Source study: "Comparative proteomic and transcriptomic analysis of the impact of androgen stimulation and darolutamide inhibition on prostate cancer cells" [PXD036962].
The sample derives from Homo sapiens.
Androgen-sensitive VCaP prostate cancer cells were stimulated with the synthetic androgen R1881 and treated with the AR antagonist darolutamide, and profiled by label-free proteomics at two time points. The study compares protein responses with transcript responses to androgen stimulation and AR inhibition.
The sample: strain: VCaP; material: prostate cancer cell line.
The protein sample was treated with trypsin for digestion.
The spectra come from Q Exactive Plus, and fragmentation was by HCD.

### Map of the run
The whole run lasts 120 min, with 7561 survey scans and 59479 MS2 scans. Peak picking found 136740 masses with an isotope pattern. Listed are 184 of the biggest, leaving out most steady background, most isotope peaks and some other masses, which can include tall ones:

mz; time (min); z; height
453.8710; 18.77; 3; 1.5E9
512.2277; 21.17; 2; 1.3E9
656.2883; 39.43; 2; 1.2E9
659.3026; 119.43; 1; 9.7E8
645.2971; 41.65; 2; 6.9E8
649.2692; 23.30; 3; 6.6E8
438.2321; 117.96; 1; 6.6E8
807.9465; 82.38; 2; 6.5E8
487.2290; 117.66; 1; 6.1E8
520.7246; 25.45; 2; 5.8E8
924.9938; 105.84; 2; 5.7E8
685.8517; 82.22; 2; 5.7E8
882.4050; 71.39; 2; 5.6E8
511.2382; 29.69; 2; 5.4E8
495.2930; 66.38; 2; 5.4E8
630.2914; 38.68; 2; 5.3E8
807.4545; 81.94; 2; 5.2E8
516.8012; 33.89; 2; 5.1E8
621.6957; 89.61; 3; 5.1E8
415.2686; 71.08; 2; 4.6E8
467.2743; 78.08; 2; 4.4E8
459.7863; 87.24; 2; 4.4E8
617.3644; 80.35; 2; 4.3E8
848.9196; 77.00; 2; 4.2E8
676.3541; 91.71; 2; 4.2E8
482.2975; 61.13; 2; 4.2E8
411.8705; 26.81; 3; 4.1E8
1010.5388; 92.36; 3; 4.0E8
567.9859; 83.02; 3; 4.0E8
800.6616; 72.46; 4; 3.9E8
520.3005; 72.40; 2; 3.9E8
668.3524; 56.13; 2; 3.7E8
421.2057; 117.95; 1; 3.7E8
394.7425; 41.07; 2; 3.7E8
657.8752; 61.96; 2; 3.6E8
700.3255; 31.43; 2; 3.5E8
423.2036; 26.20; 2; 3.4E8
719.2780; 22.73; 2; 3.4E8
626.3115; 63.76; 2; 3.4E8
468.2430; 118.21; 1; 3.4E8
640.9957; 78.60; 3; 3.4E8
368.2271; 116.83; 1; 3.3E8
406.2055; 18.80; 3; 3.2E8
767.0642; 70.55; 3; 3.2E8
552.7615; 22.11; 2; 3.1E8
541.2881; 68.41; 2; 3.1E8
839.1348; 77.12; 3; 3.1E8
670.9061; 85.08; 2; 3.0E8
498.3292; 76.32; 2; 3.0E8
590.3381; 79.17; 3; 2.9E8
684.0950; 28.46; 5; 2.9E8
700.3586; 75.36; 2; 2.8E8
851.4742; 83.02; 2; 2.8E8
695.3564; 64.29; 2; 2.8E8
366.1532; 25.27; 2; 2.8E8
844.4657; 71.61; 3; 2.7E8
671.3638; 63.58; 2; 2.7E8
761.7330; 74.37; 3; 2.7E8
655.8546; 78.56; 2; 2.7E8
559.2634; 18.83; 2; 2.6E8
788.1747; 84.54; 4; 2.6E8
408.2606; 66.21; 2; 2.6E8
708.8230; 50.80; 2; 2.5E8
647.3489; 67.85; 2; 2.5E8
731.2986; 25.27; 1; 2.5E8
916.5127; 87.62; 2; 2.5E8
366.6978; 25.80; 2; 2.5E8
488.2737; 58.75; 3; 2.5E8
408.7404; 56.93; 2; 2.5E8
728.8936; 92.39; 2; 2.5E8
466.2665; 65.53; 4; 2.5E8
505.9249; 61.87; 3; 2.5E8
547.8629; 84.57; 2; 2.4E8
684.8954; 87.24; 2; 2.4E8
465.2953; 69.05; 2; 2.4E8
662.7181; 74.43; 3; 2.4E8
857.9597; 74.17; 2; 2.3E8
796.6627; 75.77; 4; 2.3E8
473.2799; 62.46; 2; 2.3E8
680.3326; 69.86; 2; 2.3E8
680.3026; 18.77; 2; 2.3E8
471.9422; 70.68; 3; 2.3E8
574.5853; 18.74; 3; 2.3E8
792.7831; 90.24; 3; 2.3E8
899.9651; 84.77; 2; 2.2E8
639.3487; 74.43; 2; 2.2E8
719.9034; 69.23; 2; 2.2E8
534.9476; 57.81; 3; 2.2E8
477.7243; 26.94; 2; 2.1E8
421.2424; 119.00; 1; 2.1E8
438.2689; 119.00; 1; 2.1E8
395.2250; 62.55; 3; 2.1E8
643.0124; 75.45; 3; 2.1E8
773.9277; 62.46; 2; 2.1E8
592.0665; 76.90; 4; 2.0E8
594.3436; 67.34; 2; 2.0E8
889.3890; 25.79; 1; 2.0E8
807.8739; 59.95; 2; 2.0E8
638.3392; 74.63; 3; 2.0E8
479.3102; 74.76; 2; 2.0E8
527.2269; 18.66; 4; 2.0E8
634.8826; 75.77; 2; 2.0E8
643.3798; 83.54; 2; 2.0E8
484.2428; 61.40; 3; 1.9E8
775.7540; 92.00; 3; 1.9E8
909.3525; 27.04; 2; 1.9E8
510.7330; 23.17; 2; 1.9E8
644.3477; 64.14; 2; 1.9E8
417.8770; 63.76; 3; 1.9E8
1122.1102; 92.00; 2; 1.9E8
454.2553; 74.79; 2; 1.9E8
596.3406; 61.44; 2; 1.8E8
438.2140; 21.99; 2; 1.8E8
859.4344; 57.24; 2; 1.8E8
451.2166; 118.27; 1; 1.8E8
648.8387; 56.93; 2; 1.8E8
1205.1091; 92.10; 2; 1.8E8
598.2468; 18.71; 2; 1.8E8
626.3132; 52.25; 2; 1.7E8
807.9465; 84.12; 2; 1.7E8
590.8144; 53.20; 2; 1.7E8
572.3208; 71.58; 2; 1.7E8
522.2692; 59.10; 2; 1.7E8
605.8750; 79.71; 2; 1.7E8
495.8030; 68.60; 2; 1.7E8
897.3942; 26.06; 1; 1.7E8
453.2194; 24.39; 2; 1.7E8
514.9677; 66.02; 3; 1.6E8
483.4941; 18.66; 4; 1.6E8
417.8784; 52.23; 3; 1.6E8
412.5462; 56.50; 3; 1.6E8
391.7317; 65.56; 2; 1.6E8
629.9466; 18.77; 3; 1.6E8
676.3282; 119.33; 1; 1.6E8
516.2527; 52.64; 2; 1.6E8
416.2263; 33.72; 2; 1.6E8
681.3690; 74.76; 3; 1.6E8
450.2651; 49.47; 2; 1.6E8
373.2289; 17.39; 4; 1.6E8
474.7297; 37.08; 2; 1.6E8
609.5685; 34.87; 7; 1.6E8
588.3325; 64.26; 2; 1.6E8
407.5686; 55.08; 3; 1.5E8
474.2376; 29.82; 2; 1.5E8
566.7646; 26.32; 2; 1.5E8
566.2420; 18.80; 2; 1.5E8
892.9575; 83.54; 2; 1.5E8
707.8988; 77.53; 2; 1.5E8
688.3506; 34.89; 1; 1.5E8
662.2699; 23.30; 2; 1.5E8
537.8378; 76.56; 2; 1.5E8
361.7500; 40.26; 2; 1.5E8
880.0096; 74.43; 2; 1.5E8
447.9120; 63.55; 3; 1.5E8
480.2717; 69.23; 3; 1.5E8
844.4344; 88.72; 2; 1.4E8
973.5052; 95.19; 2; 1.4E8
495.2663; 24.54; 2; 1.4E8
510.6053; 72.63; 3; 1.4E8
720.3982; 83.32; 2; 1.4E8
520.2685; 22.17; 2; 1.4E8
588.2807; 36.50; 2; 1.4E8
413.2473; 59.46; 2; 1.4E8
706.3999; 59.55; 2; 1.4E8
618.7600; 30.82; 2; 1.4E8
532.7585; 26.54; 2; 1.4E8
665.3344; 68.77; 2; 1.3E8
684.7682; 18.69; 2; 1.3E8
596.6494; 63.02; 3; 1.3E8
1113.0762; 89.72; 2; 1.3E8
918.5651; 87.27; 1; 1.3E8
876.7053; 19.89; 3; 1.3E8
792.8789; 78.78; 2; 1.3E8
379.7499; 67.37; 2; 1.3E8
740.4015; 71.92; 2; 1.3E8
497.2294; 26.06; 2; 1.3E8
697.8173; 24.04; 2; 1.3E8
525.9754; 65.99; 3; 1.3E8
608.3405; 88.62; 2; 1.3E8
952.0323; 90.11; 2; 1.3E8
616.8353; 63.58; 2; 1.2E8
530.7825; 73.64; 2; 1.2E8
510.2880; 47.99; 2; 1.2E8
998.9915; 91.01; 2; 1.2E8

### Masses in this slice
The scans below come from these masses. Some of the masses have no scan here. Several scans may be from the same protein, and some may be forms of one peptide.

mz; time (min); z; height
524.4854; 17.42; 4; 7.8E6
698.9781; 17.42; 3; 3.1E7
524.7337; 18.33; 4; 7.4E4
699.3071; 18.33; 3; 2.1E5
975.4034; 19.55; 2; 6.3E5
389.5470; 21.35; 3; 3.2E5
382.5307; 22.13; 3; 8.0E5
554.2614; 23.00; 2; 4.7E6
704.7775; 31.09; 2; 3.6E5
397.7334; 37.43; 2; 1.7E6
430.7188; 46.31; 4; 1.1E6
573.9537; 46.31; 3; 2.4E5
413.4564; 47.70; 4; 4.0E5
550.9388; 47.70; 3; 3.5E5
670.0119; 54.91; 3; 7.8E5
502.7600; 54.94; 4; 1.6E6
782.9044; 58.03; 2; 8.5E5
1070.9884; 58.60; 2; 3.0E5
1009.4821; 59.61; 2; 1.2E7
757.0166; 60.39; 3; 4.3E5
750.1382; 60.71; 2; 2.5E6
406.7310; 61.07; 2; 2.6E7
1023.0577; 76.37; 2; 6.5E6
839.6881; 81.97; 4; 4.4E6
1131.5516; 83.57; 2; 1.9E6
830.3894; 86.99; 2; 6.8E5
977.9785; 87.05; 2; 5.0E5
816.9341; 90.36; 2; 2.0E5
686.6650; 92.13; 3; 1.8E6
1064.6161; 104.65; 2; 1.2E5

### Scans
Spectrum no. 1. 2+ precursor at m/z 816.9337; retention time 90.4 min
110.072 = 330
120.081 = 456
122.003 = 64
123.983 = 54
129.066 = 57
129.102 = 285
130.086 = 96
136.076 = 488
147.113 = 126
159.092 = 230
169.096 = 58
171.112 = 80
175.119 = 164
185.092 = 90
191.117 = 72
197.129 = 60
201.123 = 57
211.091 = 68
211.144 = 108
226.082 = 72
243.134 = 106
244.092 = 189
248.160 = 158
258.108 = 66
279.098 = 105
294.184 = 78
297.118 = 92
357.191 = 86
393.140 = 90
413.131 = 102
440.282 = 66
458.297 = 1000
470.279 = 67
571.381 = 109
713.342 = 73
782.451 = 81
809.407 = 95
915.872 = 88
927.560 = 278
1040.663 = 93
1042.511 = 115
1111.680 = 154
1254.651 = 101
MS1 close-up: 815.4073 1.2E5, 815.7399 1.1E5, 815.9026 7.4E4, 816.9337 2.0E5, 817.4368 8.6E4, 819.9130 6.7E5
ID: YDNEAIGLWLPLTK
Confidence in the match: very strong
Protein: Lysine-specific demethylase 3A (KDM3A, Q9Y4C1)
Annotated peaks: 129.102 -> y_1-H2O | 130.086 -> y_1-NH3 | 136.076 -> Y immonium | 147.113 -> y_1 | 159.092 -> W immonium | 171.112 -> int IG | 211.144 -> int LP | 226.082 -> int NE-H2O | 244.092 -> int NE | 248.160 -> y_2 | 279.098 -> b_2 | 357.191 -> int GLW | 393.140 -> b_3 | 440.282 -> y_4-H2O | 458.297 -> y_4 | 470.279 -> int IGLW | 571.381 -> y_5 | 927.560 -> y_8 | 1111.680 -> y_10

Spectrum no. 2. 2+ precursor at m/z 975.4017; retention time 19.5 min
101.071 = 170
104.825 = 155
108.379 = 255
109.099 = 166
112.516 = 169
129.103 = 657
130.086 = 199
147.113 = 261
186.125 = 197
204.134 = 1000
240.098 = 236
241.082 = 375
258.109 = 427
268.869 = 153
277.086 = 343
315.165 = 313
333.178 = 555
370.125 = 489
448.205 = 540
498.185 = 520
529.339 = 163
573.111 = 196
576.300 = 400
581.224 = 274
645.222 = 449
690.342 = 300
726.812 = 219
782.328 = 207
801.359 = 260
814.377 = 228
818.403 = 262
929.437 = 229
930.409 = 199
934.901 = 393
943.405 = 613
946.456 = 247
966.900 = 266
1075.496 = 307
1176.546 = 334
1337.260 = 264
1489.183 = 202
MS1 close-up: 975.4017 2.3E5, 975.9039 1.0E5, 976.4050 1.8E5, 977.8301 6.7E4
ID: [Gln->pyro-Glu]-QEEQM[Oxidation]ETEQQNKDEGK
Confidence in the match: very strong
Protein: PC4 and SFRS1-interacting protein (PSIP1, O75475)
Annotated peaks: 101.071 -> Q immonium | 129.103 -> y_1-H2O | 130.086 -> y_1-NH3 | 147.113 -> y_1 | 186.125 -> y_2-H2O | 204.134 -> y_2 | 240.098 -> int EQ-H2O | 241.082 -> b_2 | 258.109 -> int EQ | 277.086 -> int M[Oxidation]E | 315.165 -> y_3-H2O | 333.178 -> y_3 | 370.125 -> b_3 | 448.205 -> y_4 | 498.185 -> b_4 | 576.300 -> y_5 | 581.224 -> b_5-CH4SO | 645.222 -> b_5 | 690.342 -> y_6 | 726.812 -> y_12++ | 782.328 -> y_13-NH3++ | 818.403 -> y_7 | 929.437 -> y_8-NH3 | 943.405 -> precursor-CH4SO++ | 946.456 -> y_8 | 966.900 -> precursor-NH3++ | 1075.496 -> y_9 | 1176.546 -> y_10

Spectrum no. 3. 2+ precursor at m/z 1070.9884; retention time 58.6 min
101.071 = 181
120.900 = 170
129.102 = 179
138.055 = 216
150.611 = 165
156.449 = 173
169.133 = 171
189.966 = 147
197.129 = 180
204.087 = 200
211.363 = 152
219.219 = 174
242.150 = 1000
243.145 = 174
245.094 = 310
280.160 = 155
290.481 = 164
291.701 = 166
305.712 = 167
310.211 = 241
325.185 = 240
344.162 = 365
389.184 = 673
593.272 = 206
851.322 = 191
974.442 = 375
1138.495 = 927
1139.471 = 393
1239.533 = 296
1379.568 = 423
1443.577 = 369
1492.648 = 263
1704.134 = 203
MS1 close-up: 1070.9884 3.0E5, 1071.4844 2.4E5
ID: LQM[Oxidation]PVLGM[Oxidation]TPADDFC[Carbamidomethyl]QGTK
Confidence in the match: strong
Protein: Dihydropyrimidinase-related protein 4 (DPYSL4, O14531)
Annotated peaks: 101.071 -> Q immonium | 129.102 -> y_1-H2O | 242.150 -> b_2 | 310.211 -> int PVL | 325.185 -> b_3-CH4SO | 344.162 -> int M[Oxidation]PV | 389.184 -> b_3 | 593.272 -> y_5 | 1138.495 -> y_10 | 1239.533 -> y_11 | 1443.577 -> y_13

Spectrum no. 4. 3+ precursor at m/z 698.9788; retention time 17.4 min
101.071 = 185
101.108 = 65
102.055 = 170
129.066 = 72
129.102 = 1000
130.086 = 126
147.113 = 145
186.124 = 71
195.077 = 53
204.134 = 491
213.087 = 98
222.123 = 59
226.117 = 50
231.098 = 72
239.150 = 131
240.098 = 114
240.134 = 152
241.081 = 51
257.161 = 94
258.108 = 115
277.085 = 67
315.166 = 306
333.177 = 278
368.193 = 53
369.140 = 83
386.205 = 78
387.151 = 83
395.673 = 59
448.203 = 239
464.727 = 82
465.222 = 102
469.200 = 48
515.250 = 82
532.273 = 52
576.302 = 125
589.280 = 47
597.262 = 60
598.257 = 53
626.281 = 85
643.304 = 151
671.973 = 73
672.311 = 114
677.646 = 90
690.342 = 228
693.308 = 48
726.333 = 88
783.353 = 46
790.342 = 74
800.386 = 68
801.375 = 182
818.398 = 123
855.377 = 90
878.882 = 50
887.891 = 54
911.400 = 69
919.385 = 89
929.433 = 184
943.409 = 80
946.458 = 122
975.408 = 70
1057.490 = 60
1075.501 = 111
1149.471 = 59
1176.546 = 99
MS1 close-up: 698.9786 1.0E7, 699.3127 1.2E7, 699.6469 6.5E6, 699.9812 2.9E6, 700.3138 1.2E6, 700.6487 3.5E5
Against scan 2, the neutral mass is about 145.13 Da heavier. Shared peaks include scan 2's y_3, y_4, y_5, y_6, y_7, y_8, y_9 and y_10. Shifted by that mass: scan 2's b_2 to 386.205 (b_3 here), b_3 to 515.250 (b_4 here), b_4 to 643.304 (b_5 here), b_5 to 790.342 (b_6 here).
ID: KQEEQM[Oxidation]ETEQQNKDEGK
Confidence in the match: very strong
Protein: PC4 and SFRS1-interacting protein (PSIP1, O75475)
Annotated peaks: 101.071 -> Q immonium | 101.108 -> a_1 | 102.055 -> E immonium | 129.102 -> y_1-H2O | 130.086 -> y_1-NH3 | 147.113 -> y_1 | 186.124 -> y_2-H2O | 204.134 -> y_2 | 213.087 -> int ET-H2O | 231.098 -> int ET | 239.150 -> b_2-H2O | 240.098 -> int QE-H2O | 240.134 -> b_2-NH3 | 257.161 -> b_2 | 258.108 -> int QE | 277.085 -> int M[Oxidation]E | 315.166 -> y_3-H2O | 333.177 -> y_3 | 368.193 -> b_3-H2O | 369.140 -> int QEE-H2O | 386.205 -> b_3 | 387.151 -> int QEE | 395.673 -> b_6++ | 448.203 -> y_4 | 464.727 -> y_8-H2O++ | 465.222 -> y_8-NH3++ | 515.250 -> b_4 | 576.302 -> y_5 | 626.281 -> b_5-NH3 | 643.304 -> b_5 | 677.646 -> precursor-CH4SO+++ | 690.342 -> y_6 | 693.308 -> precursor-NH3+++ | 790.342 -> b_6 | 800.386 -> y_7-H2O | 801.375 -> y_7-NH3 | 818.398 -> y_7 | 919.385 -> b_7 | 929.433 -> y_8-NH3 | 946.458 -> y_8 | 975.408 -> y_16-NH3++ | 1057.490 -> y_9-H2O | 1075.501 -> y_9 | 1149.471 -> b_9 | 1176.546 -> y_10

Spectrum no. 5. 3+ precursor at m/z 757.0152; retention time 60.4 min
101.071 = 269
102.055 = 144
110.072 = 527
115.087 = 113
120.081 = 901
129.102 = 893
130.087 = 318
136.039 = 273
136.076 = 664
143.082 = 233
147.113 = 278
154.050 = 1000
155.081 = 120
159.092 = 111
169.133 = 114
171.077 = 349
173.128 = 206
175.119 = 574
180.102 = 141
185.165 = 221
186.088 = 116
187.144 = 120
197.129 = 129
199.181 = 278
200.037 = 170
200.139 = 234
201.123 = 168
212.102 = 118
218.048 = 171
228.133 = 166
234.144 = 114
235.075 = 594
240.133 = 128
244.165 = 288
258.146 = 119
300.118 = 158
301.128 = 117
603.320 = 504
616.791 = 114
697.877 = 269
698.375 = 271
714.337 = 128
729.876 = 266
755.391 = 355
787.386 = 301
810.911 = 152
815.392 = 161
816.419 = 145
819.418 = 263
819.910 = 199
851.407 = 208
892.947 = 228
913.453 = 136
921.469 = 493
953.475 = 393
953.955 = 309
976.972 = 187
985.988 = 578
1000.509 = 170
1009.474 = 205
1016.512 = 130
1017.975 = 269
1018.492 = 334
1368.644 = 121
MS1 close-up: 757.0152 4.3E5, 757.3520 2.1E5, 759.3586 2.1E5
ID: SM[Oxidation]EGFQDLLNM[Oxidation]RPDQSNVR
Confidence in the match: very strong
Protein: Solute carrier family 12 member 6 (SLC12A6, Q9UHW9)
Annotated peaks: 101.071 -> Q immonium | 102.055 -> E immonium | 120.081 -> F immonium | 171.077 -> b_2-CH4SO | 175.119 -> y_1 | 235.075 -> b_2 | 300.118 -> b_3-CH4SO | 603.320 -> y_5 | 616.791 -> y_10++ | 697.877 -> y_12-CH4SO++ | 698.375 -> y_12-CH4SO++ iso1 | 729.876 -> y_12++ | 755.391 -> y_13-CH4SO++ | 787.386 -> y_13++ | 815.392 -> y_7 | 819.418 -> y_14-CH4SO++ | 851.407 -> y_14++ | 921.469 -> y_16-CH4SO++ | 953.475 -> y_16++ | 985.988 -> y_17-CH4SO++ | 1009.474 -> y_17-NH3++ | 1017.975 -> y_17++

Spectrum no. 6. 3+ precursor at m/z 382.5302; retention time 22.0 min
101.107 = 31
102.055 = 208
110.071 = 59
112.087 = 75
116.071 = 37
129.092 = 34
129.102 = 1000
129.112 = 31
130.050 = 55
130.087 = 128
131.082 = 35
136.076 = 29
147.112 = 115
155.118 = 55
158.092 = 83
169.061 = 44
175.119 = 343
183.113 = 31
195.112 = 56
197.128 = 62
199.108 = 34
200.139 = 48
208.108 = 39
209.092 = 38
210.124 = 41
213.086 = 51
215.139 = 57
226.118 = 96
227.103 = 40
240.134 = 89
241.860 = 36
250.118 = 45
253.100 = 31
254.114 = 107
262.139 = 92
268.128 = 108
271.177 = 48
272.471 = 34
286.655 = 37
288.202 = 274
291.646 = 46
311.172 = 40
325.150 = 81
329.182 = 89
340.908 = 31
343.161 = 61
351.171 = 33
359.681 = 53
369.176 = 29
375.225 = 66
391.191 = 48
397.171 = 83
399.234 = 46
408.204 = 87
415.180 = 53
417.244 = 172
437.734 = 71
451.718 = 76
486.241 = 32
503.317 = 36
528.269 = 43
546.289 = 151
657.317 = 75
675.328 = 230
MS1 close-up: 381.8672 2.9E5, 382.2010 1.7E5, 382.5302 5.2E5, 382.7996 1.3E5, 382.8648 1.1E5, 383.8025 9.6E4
ID: [Formyl]-DKAKEEELR
Confidence in the match: strong
Protein: KH domain-containing, RNA-binding, signal transduction-associated protein 1 (KHDRBS1, Q07666) (or a close relative)
Annotated peaks: 101.107 -> K immonium | 102.055 -> E immonium | 112.087 -> R-NH3 immonium | 129.112 -> R immonium | 158.092 -> y_1-NH3 | 175.119 -> y_1 | 254.114 -> b_2-H2O | 271.177 -> y_2-NH3 | 288.202 -> y_2 | 291.646 -> b_5-H2O++ | 311.172 -> int AKE-H2O | 325.150 -> b_3-H2O | 329.182 -> int AKE | 343.161 -> b_3 | 399.234 -> y_3-H2O | 417.244 -> y_3 | 437.734 -> y_7++ | 486.241 -> b_8++ | 546.289 -> y_4 | 657.317 -> y_5-H2O | 675.328 -> y_5

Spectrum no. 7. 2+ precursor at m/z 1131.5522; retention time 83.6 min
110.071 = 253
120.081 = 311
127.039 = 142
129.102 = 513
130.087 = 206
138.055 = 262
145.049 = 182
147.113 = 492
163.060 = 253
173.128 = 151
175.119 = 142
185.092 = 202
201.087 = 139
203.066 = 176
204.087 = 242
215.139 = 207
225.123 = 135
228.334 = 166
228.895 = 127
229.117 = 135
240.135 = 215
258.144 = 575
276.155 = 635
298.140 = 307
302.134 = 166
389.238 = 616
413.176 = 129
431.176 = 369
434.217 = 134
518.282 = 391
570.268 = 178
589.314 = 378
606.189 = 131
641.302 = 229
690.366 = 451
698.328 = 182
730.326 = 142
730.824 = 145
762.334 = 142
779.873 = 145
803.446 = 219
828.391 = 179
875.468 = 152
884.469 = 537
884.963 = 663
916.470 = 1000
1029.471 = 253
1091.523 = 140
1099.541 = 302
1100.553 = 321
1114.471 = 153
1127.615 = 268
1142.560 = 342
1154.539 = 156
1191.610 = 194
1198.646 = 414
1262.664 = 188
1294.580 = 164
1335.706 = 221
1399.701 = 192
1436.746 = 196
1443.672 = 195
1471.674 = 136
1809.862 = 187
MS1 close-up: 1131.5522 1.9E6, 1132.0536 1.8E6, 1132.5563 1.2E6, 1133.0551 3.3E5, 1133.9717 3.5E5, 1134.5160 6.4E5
ID: DSLDPSFTHAM[Oxidation]QLLTAEIEK
Confidence in the match: very strong
Protein: KH domain-containing, RNA-binding, signal transduction-associated protein 1 (KHDRBS1, Q07666)
Annotated peaks: 110.071 -> H immonium | 120.081 -> F immonium | 129.102 -> y_1-H2O | 130.087 -> y_1-NH3 | 147.113 -> y_1 | 185.092 -> int PS | 201.087 -> int AE | 203.066 -> b_2 | 215.139 -> int LT | 229.117 -> int LD | 258.144 -> y_2-H2O | 276.155 -> y_2 | 298.140 -> b_3-H2O | 302.134 -> int TAE | 389.238 -> y_3 | 431.176 -> b_4 | 518.282 -> y_4 | 570.268 -> int PSFTH | 589.314 -> y_5 | 641.302 -> int PSFTHA | 690.366 -> y_6 | 730.326 -> b_13++ | 730.824 -> b_13++ iso1 | 762.334 -> b_7 | 803.446 -> y_7 | 828.391 -> b_15-H2O++ | 884.469 -> y_16-CH4SO++ | 884.963 -> y_16-CH4SO++ iso1 | 916.470 -> y_16++ | 1191.610 -> y_10 | 1262.664 -> y_11 | 1399.701 -> y_12 | 1809.862 -> b_17-CH4SO

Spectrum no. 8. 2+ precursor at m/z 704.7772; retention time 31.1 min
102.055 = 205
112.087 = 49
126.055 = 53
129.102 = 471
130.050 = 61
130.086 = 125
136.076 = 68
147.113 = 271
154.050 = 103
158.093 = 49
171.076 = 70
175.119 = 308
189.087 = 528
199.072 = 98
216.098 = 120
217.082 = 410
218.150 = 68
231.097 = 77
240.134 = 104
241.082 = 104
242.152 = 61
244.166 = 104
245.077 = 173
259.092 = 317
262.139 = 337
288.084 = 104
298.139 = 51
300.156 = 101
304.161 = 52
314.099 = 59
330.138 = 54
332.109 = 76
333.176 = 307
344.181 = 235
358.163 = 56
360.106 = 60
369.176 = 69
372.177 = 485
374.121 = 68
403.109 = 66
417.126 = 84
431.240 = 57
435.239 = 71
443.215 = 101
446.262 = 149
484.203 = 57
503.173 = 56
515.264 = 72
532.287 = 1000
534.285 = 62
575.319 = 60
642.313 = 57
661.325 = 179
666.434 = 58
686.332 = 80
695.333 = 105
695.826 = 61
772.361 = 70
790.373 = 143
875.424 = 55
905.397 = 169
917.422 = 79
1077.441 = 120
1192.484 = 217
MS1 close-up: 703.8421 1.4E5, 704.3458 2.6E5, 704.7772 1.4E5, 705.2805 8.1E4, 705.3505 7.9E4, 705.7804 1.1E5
ID: SEDGDDEEPPYR
Confidence in the match: very strong
Protein: SAM and SH3 domain-containing protein 1 (SASH1, O94885)
Annotated peaks: 102.055 -> E immonium | 112.087 -> R-NH3 immonium | 136.076 -> Y immonium | 158.093 -> y_1-NH3 | 175.119 -> y_1 | 189.087 -> a_2 | 199.072 -> b_2-H2O | 217.082 -> b_2 | 288.084 -> int DGD | 314.099 -> b_3-H2O | 332.109 -> b_3 | 360.106 -> int DDE | 374.121 -> int DEE | 403.109 -> int DGDD | 417.126 -> int EDGD | 435.239 -> y_3 | 515.264 -> y_4-NH3 | 532.287 -> y_4 | 661.325 -> y_5 | 772.361 -> y_6-H2O | 790.373 -> y_6 | 905.397 -> y_7 | 1077.441 -> y_9 | 1192.484 -> y_10

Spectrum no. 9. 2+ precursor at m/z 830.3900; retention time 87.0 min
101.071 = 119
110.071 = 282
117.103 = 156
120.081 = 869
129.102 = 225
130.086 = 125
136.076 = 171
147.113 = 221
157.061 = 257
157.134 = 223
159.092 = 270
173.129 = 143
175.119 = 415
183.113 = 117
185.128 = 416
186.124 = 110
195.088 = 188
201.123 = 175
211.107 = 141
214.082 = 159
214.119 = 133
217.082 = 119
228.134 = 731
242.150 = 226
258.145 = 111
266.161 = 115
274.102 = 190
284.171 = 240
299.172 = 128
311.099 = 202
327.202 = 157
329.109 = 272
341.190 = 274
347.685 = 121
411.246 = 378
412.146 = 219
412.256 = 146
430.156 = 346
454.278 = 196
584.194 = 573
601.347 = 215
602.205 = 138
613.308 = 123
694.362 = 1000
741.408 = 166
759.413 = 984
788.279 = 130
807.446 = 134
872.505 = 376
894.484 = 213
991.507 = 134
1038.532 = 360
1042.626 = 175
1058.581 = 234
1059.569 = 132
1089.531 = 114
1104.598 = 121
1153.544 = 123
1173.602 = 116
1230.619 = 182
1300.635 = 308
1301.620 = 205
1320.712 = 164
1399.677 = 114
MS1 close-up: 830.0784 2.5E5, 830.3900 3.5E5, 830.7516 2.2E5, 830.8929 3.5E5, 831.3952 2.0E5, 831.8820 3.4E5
ID: [Formyl]-QGDTGDWIGTFLGHK
Confidence in the match: strong
Protein: Serine-threonine kinase receptor-associated protein (STRAP, Q9Y3F4)
Annotated peaks: 101.071 -> Q immonium | 110.071 -> H immonium | 120.081 -> F immonium | 129.102 -> y_1-H2O | 130.086 -> y_1-NH3 | 147.113 -> y_1 | 157.061 -> b_1 | 159.092 -> W immonium | 195.088 -> int GH | 214.082 -> b_2 | 217.082 -> int DT | 266.161 -> y_2-H2O | 274.102 -> int GDT | 284.171 -> y_2 | 311.099 -> b_3-H2O | 329.109 -> b_3 | 341.190 -> y_3 | 412.146 -> b_4-H2O | 430.156 -> b_4 | 454.278 -> y_4 | 584.194 -> b_6-H2O | 601.347 -> y_5 | 602.205 -> b_6 | 741.408 -> y_7-H2O | 759.413 -> y_7 | 788.279 -> b_7 | 872.505 -> y_8 | 1058.581 -> y_9 | 1173.602 -> y_10 | 1230.619 -> y_11

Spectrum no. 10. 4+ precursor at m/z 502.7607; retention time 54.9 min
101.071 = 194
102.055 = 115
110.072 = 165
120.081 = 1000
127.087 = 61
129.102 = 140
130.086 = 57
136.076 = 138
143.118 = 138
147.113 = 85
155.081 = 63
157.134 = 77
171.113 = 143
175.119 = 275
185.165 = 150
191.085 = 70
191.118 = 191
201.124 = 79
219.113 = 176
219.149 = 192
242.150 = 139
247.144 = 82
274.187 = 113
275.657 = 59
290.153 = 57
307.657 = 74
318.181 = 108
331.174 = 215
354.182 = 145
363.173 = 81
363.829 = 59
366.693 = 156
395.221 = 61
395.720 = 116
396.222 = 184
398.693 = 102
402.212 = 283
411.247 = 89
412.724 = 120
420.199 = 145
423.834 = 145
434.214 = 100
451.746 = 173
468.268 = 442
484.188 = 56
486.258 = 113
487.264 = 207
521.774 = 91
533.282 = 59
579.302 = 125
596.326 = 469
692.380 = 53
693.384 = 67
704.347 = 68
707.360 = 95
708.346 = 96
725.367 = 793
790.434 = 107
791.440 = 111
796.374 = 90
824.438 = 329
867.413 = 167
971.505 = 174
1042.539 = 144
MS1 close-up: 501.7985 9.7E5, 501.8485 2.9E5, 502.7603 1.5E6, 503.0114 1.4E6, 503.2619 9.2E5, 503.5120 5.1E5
ID: M[Oxidation]AQHLQAAVAFVEQGHVR
Confidence in the match: very strong
Protein: U3 small nucleolar ribonucleoprotein protein IMP3 (IMP3, Q9NV31)
Annotated peaks: 101.071 -> Q immonium | 102.055 -> E immonium | 110.072 -> H immonium | 120.081 -> F immonium | 143.118 -> int AV-CO | 155.081 -> b_2-CH4SO | 171.113 -> int AV | 175.119 -> y_1 | 191.085 -> a_2 | 191.118 -> int AF-CO | 219.113 -> int AF | 219.149 -> int FV-CO | 242.150 -> int LQ | 247.144 -> int FV | 274.187 -> y_2 | 290.153 -> y_5-NH3++ | 318.181 -> int VAF | 354.182 -> y_6-H2O++ | 363.173 -> b_6++ | 398.693 -> b_7++ | 411.247 -> y_3 | 412.724 -> y_7++ | 420.199 -> b_4-CH4SO | 434.214 -> b_8++ | 468.268 -> y_4 | 486.258 -> y_8++ | 521.774 -> y_9++ | 533.282 -> b_5-CH4SO | 579.302 -> y_5-NH3 | 596.326 -> y_5 | 707.360 -> y_6-H2O | 708.346 -> y_6-NH3 | 725.367 -> y_6 | 796.374 -> b_7 | 824.438 -> y_7 | 867.413 -> b_8 | 971.505 -> y_8 | 1042.539 -> y_9

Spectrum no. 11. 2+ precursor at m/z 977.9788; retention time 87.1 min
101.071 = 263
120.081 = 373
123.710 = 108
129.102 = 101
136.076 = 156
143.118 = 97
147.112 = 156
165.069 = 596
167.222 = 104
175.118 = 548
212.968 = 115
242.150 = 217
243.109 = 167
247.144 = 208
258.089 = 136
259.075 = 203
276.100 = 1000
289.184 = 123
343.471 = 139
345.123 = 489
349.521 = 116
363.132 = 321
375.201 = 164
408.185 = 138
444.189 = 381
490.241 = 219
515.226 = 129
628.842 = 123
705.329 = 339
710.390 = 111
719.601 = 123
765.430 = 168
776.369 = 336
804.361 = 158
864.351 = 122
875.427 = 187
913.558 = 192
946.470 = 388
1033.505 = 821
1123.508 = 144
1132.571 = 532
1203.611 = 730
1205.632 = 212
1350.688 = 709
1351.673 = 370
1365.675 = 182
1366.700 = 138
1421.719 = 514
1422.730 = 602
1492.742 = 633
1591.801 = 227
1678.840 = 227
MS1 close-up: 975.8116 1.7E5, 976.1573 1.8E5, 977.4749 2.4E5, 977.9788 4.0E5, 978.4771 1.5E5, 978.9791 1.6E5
ID: M[Oxidation]QSVAAFAVSAVASQWER isolated at M+1
Confidence in the match: very strong
Protein: Oxysterol-binding protein-related protein 2 (OSBPL2, Q9H1P3)
Annotated peaks: 101.071 -> Q immonium | 120.081 -> F immonium | 175.118 -> y_1 | 242.150 -> int VAA | 258.089 -> b_2-H2O | 259.075 -> b_2-NH3 | 276.100 -> b_2 | 345.123 -> b_3-H2O | 363.132 -> b_3 | 444.189 -> b_4-H2O | 490.241 -> y_3 | 515.226 -> b_5-H2O | 705.329 -> y_5 | 776.369 -> y_6 | 804.361 -> b_8-H2O | 875.427 -> y_7 | 946.470 -> y_8 | 1033.505 -> y_9 | 1132.571 -> y_10 | 1203.611 -> y_11 | 1350.688 -> y_12 | 1421.719 -> y_13 | 1422.730 -> y_13 iso1 | 1492.742 -> y_14 | 1591.801 -> y_15 | 1678.840 -> y_16

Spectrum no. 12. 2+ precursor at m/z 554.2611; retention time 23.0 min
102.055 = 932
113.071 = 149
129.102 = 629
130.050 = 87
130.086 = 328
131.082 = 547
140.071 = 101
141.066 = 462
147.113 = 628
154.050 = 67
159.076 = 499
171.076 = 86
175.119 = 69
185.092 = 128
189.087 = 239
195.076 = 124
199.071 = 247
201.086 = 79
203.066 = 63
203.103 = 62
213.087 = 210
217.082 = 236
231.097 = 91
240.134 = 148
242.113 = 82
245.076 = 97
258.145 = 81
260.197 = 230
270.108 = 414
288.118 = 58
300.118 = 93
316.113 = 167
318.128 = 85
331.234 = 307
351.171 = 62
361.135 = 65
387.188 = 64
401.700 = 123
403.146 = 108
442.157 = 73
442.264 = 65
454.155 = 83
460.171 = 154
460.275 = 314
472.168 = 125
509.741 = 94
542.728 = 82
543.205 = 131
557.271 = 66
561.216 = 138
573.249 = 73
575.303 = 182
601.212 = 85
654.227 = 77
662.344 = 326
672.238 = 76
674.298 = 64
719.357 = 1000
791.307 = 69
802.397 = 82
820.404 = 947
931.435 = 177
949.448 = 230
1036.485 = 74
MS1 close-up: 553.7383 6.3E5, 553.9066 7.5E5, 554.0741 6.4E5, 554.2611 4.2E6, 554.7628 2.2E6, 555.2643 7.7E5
ID: ASETGSDEAIK
Confidence in the match: very strong
Protein: Homeobox protein cut-like 1 (CUX1, P39880)
Annotated peaks: 102.055 -> E immonium | 129.102 -> y_1-H2O | 130.086 -> y_1-NH3 | 131.082 -> a_2 | 141.066 -> b_2-H2O | 147.113 -> y_1 | 159.076 -> b_2 | 189.087 -> int SE-CO | 199.071 -> int SE-H2O | 201.086 -> int EA | 203.066 -> int SD | 203.103 -> int ET-CO | 213.087 -> int ET-H2O | 217.082 -> int SE | 231.097 -> int ET | 245.076 -> int DE | 260.197 -> y_2 | 270.108 -> b_3-H2O | 288.118 -> b_3 | 300.118 -> int SET-H2O | 316.113 -> int DEA | 318.128 -> int SET | 331.234 -> y_3 | 361.135 -> int TGSD | 401.700 -> y_8-H2O++ | 403.146 -> int SDEA | 442.264 -> y_4-H2O | 460.275 -> y_4 | 509.741 -> y_10-H2O++ | 575.303 -> y_5 | 719.357 -> y_7 | 802.397 -> y_8-H2O | 820.404 -> y_8 | 931.435 -> y_9-H2O | 949.448 -> y_9 | 1036.485 -> y_10

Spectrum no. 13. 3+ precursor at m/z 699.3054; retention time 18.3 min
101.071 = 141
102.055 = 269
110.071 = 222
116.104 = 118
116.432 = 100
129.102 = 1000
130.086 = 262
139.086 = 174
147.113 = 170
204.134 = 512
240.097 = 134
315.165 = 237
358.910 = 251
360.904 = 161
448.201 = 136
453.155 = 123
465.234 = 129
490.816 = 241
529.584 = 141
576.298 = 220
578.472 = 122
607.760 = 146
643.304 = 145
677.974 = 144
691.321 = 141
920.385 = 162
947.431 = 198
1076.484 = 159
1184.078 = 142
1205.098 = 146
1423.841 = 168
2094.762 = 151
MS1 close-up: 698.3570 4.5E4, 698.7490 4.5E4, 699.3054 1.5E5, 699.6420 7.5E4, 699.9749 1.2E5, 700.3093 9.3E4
Relative to scan 4, the neutral mass is about 0.98 Da heavier. The peaks in common include that scan's b_5, y_1, y_2, y_4 and y_5. Moved by the same mass: that scan's y_6 to 691.321, y_9 to 1076.484.
ID: KQEEQM[Oxidation]ETEQQN[Deamidated]KDEGK
Confidence in the match: strong
Protein: PC4 and SFRS1-interacting protein (PSIP1, O75475)
Annotated peaks: 101.071 -> Q immonium | 102.055 -> E immonium | 129.102 -> y_1-H2O | 130.086 -> y_1-NH3 | 147.113 -> y_1 | 204.134 -> y_2 | 315.165 -> y_3-H2O | 448.201 -> y_4 | 576.298 -> y_5 | 643.304 -> b_5 | 677.974 -> precursor-CH4SO+++ | 691.321 -> y_6 | 920.385 -> y_15++ | 1076.484 -> y_9

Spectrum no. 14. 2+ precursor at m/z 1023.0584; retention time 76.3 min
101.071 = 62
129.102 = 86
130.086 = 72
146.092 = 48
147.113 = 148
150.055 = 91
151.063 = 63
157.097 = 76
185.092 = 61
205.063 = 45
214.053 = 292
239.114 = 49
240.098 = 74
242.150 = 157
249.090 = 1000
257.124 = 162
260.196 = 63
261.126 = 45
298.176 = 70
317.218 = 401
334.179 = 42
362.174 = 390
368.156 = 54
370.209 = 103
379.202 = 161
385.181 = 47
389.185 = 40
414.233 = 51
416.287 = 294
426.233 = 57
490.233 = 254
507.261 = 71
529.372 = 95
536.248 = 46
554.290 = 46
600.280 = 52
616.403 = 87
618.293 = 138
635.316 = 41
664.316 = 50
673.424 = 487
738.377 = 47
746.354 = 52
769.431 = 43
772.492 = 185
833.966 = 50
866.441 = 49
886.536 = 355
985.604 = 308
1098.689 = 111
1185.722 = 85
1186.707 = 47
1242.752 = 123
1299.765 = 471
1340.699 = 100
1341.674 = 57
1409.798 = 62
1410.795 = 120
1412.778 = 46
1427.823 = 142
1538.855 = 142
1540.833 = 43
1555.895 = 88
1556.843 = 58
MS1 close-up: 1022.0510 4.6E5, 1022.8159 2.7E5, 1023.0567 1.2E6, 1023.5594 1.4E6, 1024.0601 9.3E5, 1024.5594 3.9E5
ID: TM[Oxidation]IQQQGGSIVNVGSIVGLK
Confidence in the match: very strong
Protein: 3-oxoacyl-[acyl-carrier-protein] reductase (CBR4, Q8N4T8)
Annotated peaks: 101.071 -> Q immonium | 129.102 -> y_1-H2O | 130.086 -> y_1-NH3 | 147.113 -> y_1 | 157.097 -> int VG | 185.092 -> b_2-CH4SO | 242.150 -> int IQ | 249.090 -> b_2 | 257.124 -> int QQ | 260.196 -> y_2 | 261.126 -> int M[Oxidation]I | 298.176 -> b_3-CH4SO | 317.218 -> y_3 | 334.179 -> a_3 | 362.174 -> b_3 | 370.209 -> int IQQ | 385.181 -> int QQQ | 389.185 -> int M[Oxidation]IQ | 414.233 -> int SIVN | 416.287 -> y_4 | 426.233 -> b_4-CH4SO | 490.233 -> b_4 | 529.372 -> y_5 | 554.290 -> b_5-CH4SO | 600.280 -> b_5-H2O | 616.403 -> y_6 | 618.293 -> b_5 | 673.424 -> y_7 | 746.354 -> b_6 | 769.431 -> y_16-H2O++ | 772.492 -> y_8 | 833.966 -> y_17-NH3++ | 886.536 -> y_9 | 985.604 -> y_10 | 1098.689 -> y_11 | 1185.722 -> y_12 | 1242.752 -> y_13 | 1299.765 -> y_14 | 1410.795 -> y_15-NH3 | 1427.823 -> y_15 | 1538.855 -> y_16-NH3

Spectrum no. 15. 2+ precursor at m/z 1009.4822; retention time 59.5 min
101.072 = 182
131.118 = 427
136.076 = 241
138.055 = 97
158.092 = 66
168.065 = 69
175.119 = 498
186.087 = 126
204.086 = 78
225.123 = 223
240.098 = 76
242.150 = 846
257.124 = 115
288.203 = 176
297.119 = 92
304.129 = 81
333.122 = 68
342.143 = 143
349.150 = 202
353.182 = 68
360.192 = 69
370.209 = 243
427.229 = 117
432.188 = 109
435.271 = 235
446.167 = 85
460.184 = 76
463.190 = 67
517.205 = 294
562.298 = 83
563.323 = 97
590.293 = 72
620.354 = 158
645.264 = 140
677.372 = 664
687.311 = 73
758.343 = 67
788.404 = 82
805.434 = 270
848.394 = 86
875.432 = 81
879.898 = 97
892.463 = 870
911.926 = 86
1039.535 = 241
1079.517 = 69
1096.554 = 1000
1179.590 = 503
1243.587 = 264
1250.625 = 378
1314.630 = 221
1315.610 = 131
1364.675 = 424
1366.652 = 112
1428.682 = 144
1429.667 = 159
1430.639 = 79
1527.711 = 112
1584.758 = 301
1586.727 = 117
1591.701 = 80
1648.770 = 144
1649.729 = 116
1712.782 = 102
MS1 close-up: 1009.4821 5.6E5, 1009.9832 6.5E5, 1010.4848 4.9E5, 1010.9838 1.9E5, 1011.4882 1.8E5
ID: LQQGYNAM[Oxidation]GFSQGGQFLR
Confidence in the match: very strong
Protein: Palmitoyl-protein thioesterase 1 (PPT1, P50897)
Annotated peaks: 101.072 -> Q immonium | 136.076 -> Y immonium | 158.092 -> y_1-NH3 | 175.119 -> y_1 | 186.087 -> int QG | 225.123 -> b_2-NH3 | 242.150 -> b_2 | 257.124 -> int QQ | 288.203 -> y_2 | 333.122 -> int NAM[Oxidation] | 349.150 -> int QGY | 353.182 -> b_3-NH3 | 370.209 -> b_3 | 427.229 -> b_4 | 435.271 -> y_3 | 562.298 -> a_5 | 563.323 -> y_4 | 590.293 -> b_5 | 620.354 -> y_5 | 677.372 -> y_6 | 687.311 -> b_6-NH3 | 758.343 -> b_7-NH3 | 788.404 -> y_7-NH3 | 805.434 -> y_7 | 875.432 -> y_8-NH3 | 879.898 -> y_16-H2O++ | 892.463 -> y_8 | 1039.535 -> y_9 | 1079.517 -> y_10-NH3 | 1096.554 -> y_10 | 1179.590 -> y_11-CH4SO | 1243.587 -> y_11 | 1250.625 -> y_12-CH4SO | 1314.630 -> y_12 | 1364.675 -> y_13-CH4SO | 1428.682 -> y_13 | 1584.758 -> y_15-CH4SO | 1648.770 -> y_15

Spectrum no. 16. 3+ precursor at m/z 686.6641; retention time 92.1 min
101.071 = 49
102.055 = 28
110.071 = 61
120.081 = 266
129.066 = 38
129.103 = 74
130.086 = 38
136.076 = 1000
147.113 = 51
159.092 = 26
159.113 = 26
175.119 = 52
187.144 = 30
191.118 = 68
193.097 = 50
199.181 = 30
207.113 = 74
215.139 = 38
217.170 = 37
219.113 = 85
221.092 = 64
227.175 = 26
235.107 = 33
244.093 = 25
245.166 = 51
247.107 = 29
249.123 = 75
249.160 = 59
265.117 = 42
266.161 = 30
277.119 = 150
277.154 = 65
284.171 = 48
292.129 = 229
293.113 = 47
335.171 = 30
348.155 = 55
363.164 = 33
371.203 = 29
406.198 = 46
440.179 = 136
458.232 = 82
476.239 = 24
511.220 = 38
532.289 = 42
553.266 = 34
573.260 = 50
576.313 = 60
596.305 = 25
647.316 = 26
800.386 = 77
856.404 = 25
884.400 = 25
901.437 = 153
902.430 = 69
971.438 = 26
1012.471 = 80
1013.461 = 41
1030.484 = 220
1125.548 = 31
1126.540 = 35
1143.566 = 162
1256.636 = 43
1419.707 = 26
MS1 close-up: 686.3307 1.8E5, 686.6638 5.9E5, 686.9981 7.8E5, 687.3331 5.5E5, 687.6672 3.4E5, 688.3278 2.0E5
ID: AGYAFEYLIETLNDSSHK
Confidence in the match: very strong
Protein: Iron-responsive element-binding protein 2 (IREB2, P48200)
Annotated peaks: 101.071 -> a_2 | 102.055 -> E immonium | 110.071 -> H immonium | 120.081 -> F immonium | 129.066 -> b_2 | 129.103 -> y_1-H2O | 130.086 -> y_1-NH3 | 136.076 -> Y immonium | 147.113 -> y_1 | 187.144 -> int TL-CO | 191.118 -> int AF-CO | 193.097 -> int GY-CO | 199.181 -> int LI-CO | 207.113 -> int YA-CO | 215.139 -> int TL | 219.113 -> int AF | 221.092 -> int GY | 227.175 -> int LI | 235.107 -> int YA | 249.123 -> int FE-CO | 249.160 -> int YL-CO | 265.117 -> int EY-CO | 266.161 -> y_2-H2O | 277.119 -> int FE | 277.154 -> int YL | 284.171 -> y_2 | 292.129 -> b_3 | 293.113 -> int EY | 335.171 -> a_4 | 348.155 -> int AFE | 363.164 -> b_4 | 371.203 -> y_3 | 406.198 -> int EYL | 440.179 -> int FEY | 458.232 -> y_4 | 511.220 -> int YAFE | 553.266 -> int FEYL | 573.260 -> y_5 | 800.386 -> y_7 | 884.400 -> y_8-NH3 | 901.437 -> y_8 | 1012.471 -> y_9-H2O | 1013.461 -> y_9-NH3 | 1030.484 -> y_9 | 1125.548 -> y_10-H2O | 1126.540 -> y_10-NH3 | 1143.566 -> y_10 | 1256.636 -> y_11 | 1419.707 -> y_12

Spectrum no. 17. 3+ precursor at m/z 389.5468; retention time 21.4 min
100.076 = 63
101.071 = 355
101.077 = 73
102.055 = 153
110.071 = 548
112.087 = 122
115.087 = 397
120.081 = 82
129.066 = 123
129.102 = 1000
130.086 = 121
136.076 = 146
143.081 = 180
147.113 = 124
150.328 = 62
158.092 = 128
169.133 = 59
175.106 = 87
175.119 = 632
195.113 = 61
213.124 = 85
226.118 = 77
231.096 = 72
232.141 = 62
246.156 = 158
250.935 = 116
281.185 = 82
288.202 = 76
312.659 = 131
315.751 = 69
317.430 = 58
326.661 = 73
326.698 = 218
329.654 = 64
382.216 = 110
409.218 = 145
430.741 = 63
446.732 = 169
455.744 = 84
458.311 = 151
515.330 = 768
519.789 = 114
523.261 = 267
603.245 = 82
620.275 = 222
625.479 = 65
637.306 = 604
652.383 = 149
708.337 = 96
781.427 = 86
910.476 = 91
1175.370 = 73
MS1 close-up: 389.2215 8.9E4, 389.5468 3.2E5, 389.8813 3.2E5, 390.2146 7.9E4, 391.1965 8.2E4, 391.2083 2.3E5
ID: GAKEEHGGLIR
Confidence in the match: very strong
Protein: Splicing factor U2AF 65 kDa subunit (U2AF2, P26368)
Annotated peaks: 101.071 -> a_2 | 102.055 -> E immonium | 110.071 -> H immonium | 112.087 -> R-NH3 immonium | 120.081 -> b_3-H2O++ | 129.066 -> b_2 | 158.092 -> y_1-NH3 | 175.119 -> y_1 | 288.202 -> y_2 | 326.661 -> b_6++ | 326.698 -> y_6++ | 382.216 -> y_7-H2O++ | 446.732 -> y_8-H2O++ | 455.744 -> y_8++ | 458.311 -> y_4 | 515.330 -> y_5 | 519.789 -> y_9++ | 652.383 -> y_6 | 781.427 -> y_7 | 910.476 -> y_8

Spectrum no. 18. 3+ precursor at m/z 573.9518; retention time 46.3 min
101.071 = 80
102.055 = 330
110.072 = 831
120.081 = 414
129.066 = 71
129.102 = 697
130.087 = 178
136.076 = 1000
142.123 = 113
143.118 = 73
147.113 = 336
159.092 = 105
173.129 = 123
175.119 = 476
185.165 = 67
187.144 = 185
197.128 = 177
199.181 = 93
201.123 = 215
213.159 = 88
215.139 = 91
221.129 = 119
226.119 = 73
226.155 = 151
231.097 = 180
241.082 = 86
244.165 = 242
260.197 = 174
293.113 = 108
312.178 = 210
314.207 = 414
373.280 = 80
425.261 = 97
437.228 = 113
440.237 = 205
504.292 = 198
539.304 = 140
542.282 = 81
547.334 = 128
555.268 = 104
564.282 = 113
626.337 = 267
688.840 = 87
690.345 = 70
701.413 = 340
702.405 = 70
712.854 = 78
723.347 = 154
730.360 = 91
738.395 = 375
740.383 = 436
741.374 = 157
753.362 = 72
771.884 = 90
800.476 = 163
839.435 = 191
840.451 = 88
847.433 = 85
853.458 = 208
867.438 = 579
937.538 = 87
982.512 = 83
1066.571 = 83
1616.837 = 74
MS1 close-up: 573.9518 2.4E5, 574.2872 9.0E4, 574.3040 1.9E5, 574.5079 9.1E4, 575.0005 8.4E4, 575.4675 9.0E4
ID: ITEYM[Oxidation]EHVYLIHR
Confidence in the match: strong
Protein: Oxysterol-binding protein-related protein 2 (OSBPL2, Q9H1P3)
Annotated peaks: 102.055 -> E immonium | 110.072 -> H immonium | 136.076 -> Y immonium | 175.119 -> y_1 | 187.144 -> a_2 | 197.128 -> b_2-H2O | 215.139 -> b_2 | 312.178 -> y_2 | 425.261 -> y_3 | 688.840 -> y_10++ | 701.413 -> y_5 | 753.362 -> y_11++ | 800.476 -> y_6 | 937.538 -> y_7 | 1066.571 -> y_8

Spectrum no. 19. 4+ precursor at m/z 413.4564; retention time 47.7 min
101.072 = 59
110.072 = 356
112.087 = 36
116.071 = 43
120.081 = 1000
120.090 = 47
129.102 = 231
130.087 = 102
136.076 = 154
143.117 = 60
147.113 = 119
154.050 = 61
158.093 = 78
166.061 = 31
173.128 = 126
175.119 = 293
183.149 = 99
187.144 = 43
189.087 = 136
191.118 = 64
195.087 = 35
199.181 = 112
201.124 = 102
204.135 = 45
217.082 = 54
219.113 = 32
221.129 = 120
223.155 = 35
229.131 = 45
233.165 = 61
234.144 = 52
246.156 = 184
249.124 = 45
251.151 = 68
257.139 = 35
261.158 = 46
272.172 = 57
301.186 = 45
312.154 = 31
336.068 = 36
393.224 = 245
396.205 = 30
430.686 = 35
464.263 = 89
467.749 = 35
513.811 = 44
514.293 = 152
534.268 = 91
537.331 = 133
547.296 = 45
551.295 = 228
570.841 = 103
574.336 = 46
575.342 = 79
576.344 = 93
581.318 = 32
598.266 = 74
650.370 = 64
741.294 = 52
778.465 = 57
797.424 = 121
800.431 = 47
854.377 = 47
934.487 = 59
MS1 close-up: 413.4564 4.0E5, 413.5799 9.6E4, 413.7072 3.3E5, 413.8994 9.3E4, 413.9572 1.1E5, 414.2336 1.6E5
ID: LSEYSHHFVSAFAR
Confidence in the match: very strong
Protein: Plexin-B1 (PLXNB1, O43157)
Annotated peaks: 110.072 -> H immonium | 112.087 -> R-NH3 immonium | 120.081 -> F immonium | 136.076 -> Y immonium | 158.093 -> y_1-NH3 | 173.128 -> a_2 | 175.119 -> y_1 | 189.087 -> int SE-CO | 191.118 -> int AF-CO | 201.124 -> b_2 | 217.082 -> int SE | 219.113 -> int AF | 229.131 -> y_2-NH3 | 246.156 -> y_2 | 312.154 -> b_3-H2O | 393.224 -> y_3 | 464.263 -> y_4 | 467.749 -> y_8++ | 534.268 -> y_5-NH3 | 551.295 -> y_5 | 650.370 -> y_6 | 797.424 -> y_7 | 854.377 -> b_7 | 934.487 -> y_8

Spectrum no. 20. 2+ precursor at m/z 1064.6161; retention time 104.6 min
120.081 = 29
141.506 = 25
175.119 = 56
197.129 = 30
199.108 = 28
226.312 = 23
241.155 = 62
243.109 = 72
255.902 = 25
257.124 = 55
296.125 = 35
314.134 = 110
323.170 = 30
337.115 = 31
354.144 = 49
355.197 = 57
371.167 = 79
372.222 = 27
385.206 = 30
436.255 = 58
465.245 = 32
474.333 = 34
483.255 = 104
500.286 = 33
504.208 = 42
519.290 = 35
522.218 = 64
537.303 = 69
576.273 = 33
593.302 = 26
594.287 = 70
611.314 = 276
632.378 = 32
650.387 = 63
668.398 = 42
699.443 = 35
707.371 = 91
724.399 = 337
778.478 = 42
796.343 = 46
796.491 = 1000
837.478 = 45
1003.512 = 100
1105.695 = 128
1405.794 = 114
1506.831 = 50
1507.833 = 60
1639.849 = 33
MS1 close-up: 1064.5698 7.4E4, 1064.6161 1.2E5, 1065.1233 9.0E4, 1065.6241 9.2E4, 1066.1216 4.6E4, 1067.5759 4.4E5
ID: [Formyl]-LVNQQLLADPLVPPQLTIK
Confidence in the match: strong
Protein: NADH-ubiquinone oxidoreductase 75 kDa subunit, mitochondrial (NDUFS1, P28331)
Annotated peaks: 197.129 -> int VP | 241.155 -> b_2 | 243.109 -> int NQ | 257.124 -> int QQ | 323.170 -> int PPQ | 355.197 -> b_3 | 371.167 -> int NQQ | 436.255 -> int PPQL | 465.245 -> b_4-H2O | 474.333 -> y_4 | 483.255 -> b_4 | 537.303 -> int PPQLT | 593.302 -> b_5-H2O | 594.287 -> b_5-NH3 | 611.314 -> b_5 | 632.378 -> int PLVPPQ | 650.387 -> int PPQLTI | 699.443 -> y_6 | 707.371 -> b_6-NH3 | 724.399 -> b_6 | 778.478 -> y_7-H2O | 796.491 -> y_7 | 837.478 -> b_7 | 1105.695 -> y_10

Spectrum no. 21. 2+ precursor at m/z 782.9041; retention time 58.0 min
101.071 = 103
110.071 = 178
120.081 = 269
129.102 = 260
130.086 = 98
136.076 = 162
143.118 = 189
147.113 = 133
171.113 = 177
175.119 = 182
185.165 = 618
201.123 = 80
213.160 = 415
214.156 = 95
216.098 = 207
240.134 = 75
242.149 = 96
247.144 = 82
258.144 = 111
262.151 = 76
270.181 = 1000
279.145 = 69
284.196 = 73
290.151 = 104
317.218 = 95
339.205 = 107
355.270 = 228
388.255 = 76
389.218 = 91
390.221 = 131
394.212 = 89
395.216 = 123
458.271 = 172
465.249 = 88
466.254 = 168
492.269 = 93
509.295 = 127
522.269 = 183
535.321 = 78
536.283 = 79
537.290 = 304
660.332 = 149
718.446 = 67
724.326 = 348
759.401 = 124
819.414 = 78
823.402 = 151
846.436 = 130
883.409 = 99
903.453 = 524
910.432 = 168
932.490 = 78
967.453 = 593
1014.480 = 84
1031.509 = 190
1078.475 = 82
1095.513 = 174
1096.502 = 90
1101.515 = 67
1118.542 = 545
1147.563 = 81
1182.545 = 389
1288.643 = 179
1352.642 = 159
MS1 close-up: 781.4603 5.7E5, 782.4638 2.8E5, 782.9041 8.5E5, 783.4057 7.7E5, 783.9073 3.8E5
ID: VLGLSQGSVSDM[Oxidation]LSR
Confidence in the match: very strong
Protein: Homeobox protein cut-like 1 (CUX1, P39880) (or a close relative)
Annotated peaks: 101.071 -> Q immonium | 175.119 -> y_1 | 185.165 -> a_2 | 213.160 -> b_2 | 240.134 -> int GLS-H2O | 258.144 -> int GLS | 262.151 -> y_2 | 270.181 -> b_3 | 284.196 -> int LGL | 458.271 -> y_4-CH4SO | 522.269 -> y_4 | 660.332 -> y_6-CH4SO | 724.326 -> y_6 | 759.401 -> y_7-CH4SO | 823.402 -> y_7 | 846.436 -> y_8-CH4SO | 903.453 -> y_9-CH4SO | 910.432 -> y_8 | 967.453 -> y_9 | 1031.509 -> y_10-CH4SO | 1078.475 -> y_10-NH3 | 1095.513 -> y_10 | 1118.542 -> y_11-CH4SO | 1182.545 -> y_11 | 1288.643 -> y_13-CH4SO | 1352.642 -> y_13

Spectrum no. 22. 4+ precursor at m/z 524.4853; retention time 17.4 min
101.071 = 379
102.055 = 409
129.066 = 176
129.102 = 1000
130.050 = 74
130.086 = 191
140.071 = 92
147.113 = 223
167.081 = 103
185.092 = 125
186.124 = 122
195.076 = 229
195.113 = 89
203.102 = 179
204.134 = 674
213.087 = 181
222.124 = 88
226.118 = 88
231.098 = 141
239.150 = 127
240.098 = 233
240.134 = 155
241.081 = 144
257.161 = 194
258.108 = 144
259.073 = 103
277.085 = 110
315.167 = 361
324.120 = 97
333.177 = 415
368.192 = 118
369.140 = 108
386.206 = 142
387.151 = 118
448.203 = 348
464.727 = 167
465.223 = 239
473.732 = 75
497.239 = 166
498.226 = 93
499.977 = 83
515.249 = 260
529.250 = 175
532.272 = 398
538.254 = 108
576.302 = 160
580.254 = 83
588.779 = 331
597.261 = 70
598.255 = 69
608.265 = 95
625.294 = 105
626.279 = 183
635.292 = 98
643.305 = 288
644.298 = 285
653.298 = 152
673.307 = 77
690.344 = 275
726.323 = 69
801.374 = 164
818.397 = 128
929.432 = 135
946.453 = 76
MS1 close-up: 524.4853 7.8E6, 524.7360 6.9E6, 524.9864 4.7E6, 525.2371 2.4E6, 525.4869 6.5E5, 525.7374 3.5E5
Same neutral mass as scan 4, at another charge and at about the same time. The peaks in common include scan 4's y_1, y_2, y_3, y_4, y_5, y_6, y_7 and y_8.
ID: KQEEQM[Oxidation]ETEQQNKDEGK
Confidence in the match: very strong
Protein: PC4 and SFRS1-interacting protein (PSIP1, O75475)
Annotated peaks: 101.071 -> Q immonium | 102.055 -> E immonium | 129.102 -> y_1-H2O | 130.086 -> y_1-NH3 | 147.113 -> y_1 | 185.092 -> b_3-NH3++ | 186.124 -> y_2-H2O | 203.102 -> int ET-CO | 204.134 -> y_2 | 213.087 -> int ET-H2O | 231.098 -> int ET | 239.150 -> b_2-H2O | 240.098 -> int QE-H2O | 240.134 -> b_2-NH3 | 257.161 -> b_2 | 258.108 -> int QE | 259.073 -> int M[Oxidation]E-H2O | 277.085 -> int M[Oxidation]E | 315.167 -> y_3-H2O | 333.177 -> y_3 | 368.192 -> b_3-H2O | 369.140 -> int QEE-H2O | 386.206 -> b_3 | 387.151 -> int QEE | 448.203 -> y_4 | 464.727 -> y_8-H2O++ | 465.223 -> y_8-NH3++ | 473.732 -> y_8++ | 497.239 -> b_4-H2O | 498.226 -> b_4-NH3 | 515.249 -> b_4 | 529.250 -> y_9-H2O++ | 538.254 -> y_9++ | 576.302 -> y_5 | 588.779 -> y_10++ | 625.294 -> b_5-H2O | 626.279 -> b_5-NH3 | 643.305 -> b_5 | 644.298 -> y_11-H2O++ | 653.298 -> y_11++ | 673.307 -> y_6-NH3 | 690.344 -> y_6 | 801.374 -> y_7-NH3 | 818.397 -> y_7 | 929.432 -> y_8-NH3 | 946.453 -> y_8

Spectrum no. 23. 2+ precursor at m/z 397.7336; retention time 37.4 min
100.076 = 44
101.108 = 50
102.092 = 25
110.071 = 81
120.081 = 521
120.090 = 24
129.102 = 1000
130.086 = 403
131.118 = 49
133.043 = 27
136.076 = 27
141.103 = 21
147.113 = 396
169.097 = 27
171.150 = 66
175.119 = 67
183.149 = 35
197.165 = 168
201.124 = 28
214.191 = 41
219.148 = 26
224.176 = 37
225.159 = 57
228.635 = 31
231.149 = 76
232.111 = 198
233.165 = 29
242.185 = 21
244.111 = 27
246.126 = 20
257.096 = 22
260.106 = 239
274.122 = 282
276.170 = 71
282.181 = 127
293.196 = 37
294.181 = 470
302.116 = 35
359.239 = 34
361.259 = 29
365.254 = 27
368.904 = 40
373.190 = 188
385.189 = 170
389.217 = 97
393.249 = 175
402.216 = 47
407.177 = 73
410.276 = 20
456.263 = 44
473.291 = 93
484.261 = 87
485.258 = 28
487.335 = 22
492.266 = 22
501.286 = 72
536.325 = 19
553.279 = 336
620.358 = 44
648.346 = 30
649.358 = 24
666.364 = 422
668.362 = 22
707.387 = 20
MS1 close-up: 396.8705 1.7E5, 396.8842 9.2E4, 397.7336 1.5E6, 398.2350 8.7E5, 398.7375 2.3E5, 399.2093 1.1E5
ID: KIMGAFK
Confidence in the match: moderate
Annotated peaks: 101.108 -> a_1 | 120.081 -> F immonium | 129.102 -> y_1-H2O | 130.086 -> y_1-NH3 | 147.113 -> y_1 | 214.191 -> a_2 | 224.176 -> b_2-H2O | 225.159 -> b_2-NH3 | 242.185 -> b_2 | 260.106 -> int MGA | 276.170 -> y_2-H2O | 294.181 -> y_2 | 373.190 -> int IMGA | 389.217 -> precursor-NH3++ | 407.177 -> int MGAF | 473.291 -> a_5 | 484.261 -> b_5-NH3 | 501.286 -> b_5 | 553.279 -> y_5 | 666.364 -> y_6

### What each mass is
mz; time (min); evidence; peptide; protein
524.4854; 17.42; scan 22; KQEEQM[Oxidation]ETEQQNKDEGK; PSIP1
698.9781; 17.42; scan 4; KQEEQM[Oxidation]ETEQQNKDEGK; PSIP1
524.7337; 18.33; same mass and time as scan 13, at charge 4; KQEEQM[Oxidation]ETEQQN[Deamidated]KDEGK; PSIP1
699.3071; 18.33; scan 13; KQEEQM[Oxidation]ETEQQN[Deamidated]KDEGK; PSIP1
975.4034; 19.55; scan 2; [Gln->pyro-Glu]-QEEQM[Oxidation]ETEQQNKDEGK; PSIP1
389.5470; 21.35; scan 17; GAKEEHGGLIR; U2AF2
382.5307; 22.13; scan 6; [Formyl]-DKAKEEELR; KHDRBS1 (or a close relative)
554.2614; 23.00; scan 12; ASETGSDEAIK; CUX1
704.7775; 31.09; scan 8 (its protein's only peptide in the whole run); SEDGDDEEPPYR; SASH1 (rests on one peptide)
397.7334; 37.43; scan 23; KIMGAFK (uncertain); -
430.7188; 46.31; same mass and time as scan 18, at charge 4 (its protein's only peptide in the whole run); ITEYM[Oxidation]EHVYLIHR; OSBPL2 (rests on one peptide)
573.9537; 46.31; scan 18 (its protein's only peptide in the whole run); ITEYM[Oxidation]EHVYLIHR; OSBPL2 (rests on one peptide)
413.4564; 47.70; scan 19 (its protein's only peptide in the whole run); LSEYSHHFVSAFAR; PLXNB1 (rests on one peptide)
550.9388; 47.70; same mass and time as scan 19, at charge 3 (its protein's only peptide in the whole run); LSEYSHHFVSAFAR; PLXNB1 (rests on one peptide)
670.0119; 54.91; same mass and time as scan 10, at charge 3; M[Oxidation]AQHLQAAVAFVEQGHVR; IMP3
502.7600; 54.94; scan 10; M[Oxidation]AQHLQAAVAFVEQGHVR; IMP3
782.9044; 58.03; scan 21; VLGLSQGSVSDM[Oxidation]LSR; CUX1 (or a close relative)
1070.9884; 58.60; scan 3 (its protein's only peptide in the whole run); LQM[Oxidation]PVLGM[Oxidation]TPADDFC[Carbamidomethyl]QGTK; DPYSL4 (rests on one peptide)
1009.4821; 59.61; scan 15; LQQGYNAM[Oxidation]GFSQGGQFLR; PPT1
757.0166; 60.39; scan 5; SM[Oxidation]EGFQDLLNM[Oxidation]RPDQSNVR; SLC12A6
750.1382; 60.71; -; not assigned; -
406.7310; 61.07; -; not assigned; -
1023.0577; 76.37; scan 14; TM[Oxidation]IQQQGGSIVNVGSIVGLK; CBR4
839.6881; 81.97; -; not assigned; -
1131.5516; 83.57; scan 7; DSLDPSFTHAM[Oxidation]QLLTAEIEK; KHDRBS1
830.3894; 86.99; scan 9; [Formyl]-QGDTGDWIGTFLGHK; STRAP
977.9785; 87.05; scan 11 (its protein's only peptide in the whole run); M[Oxidation]QSVAAFAVSAVASQWER isolated at M+1; OSBPL2 (rests on one peptide)
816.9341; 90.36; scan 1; YDNEAIGLWLPLTK; KDM3A
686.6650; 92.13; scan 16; AGYAFEYLIETLNDSSHK; IREB2
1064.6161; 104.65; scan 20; [Formyl]-LVNQQLLADPLVPPQLTIK; NDUFS1

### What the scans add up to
- Scans 2, 4, 13 and 22: 2 peptides of PC4 and SFRS1-interacting protein (PSIP1, O75475). These scans cover residues 317-333 of its 530 residues.
- Scans 6 and 7: 2 peptides of KH domain-containing, RNA-binding, signal transduction-associated protein 1 (KHDRBS1, Q07666). These scans cover residues 112-131 and 205-213 of its 443 residues. 1 of the peptides could also come from a close relative.
- Scans 11 and 18: 2 peptides of Oxysterol-binding protein-related protein 2 (OSBPL2, Q9H1P3). These scans cover residues 107-119 and 130-147 of its 480 residues.
- Scans 12 and 21: 2 peptides of Homeobox protein cut-like 1 (CUX1, P39880). These scans cover residues 662-672 and 970-984 of its 1505 residues. 1 of the peptides could also come from a close relative.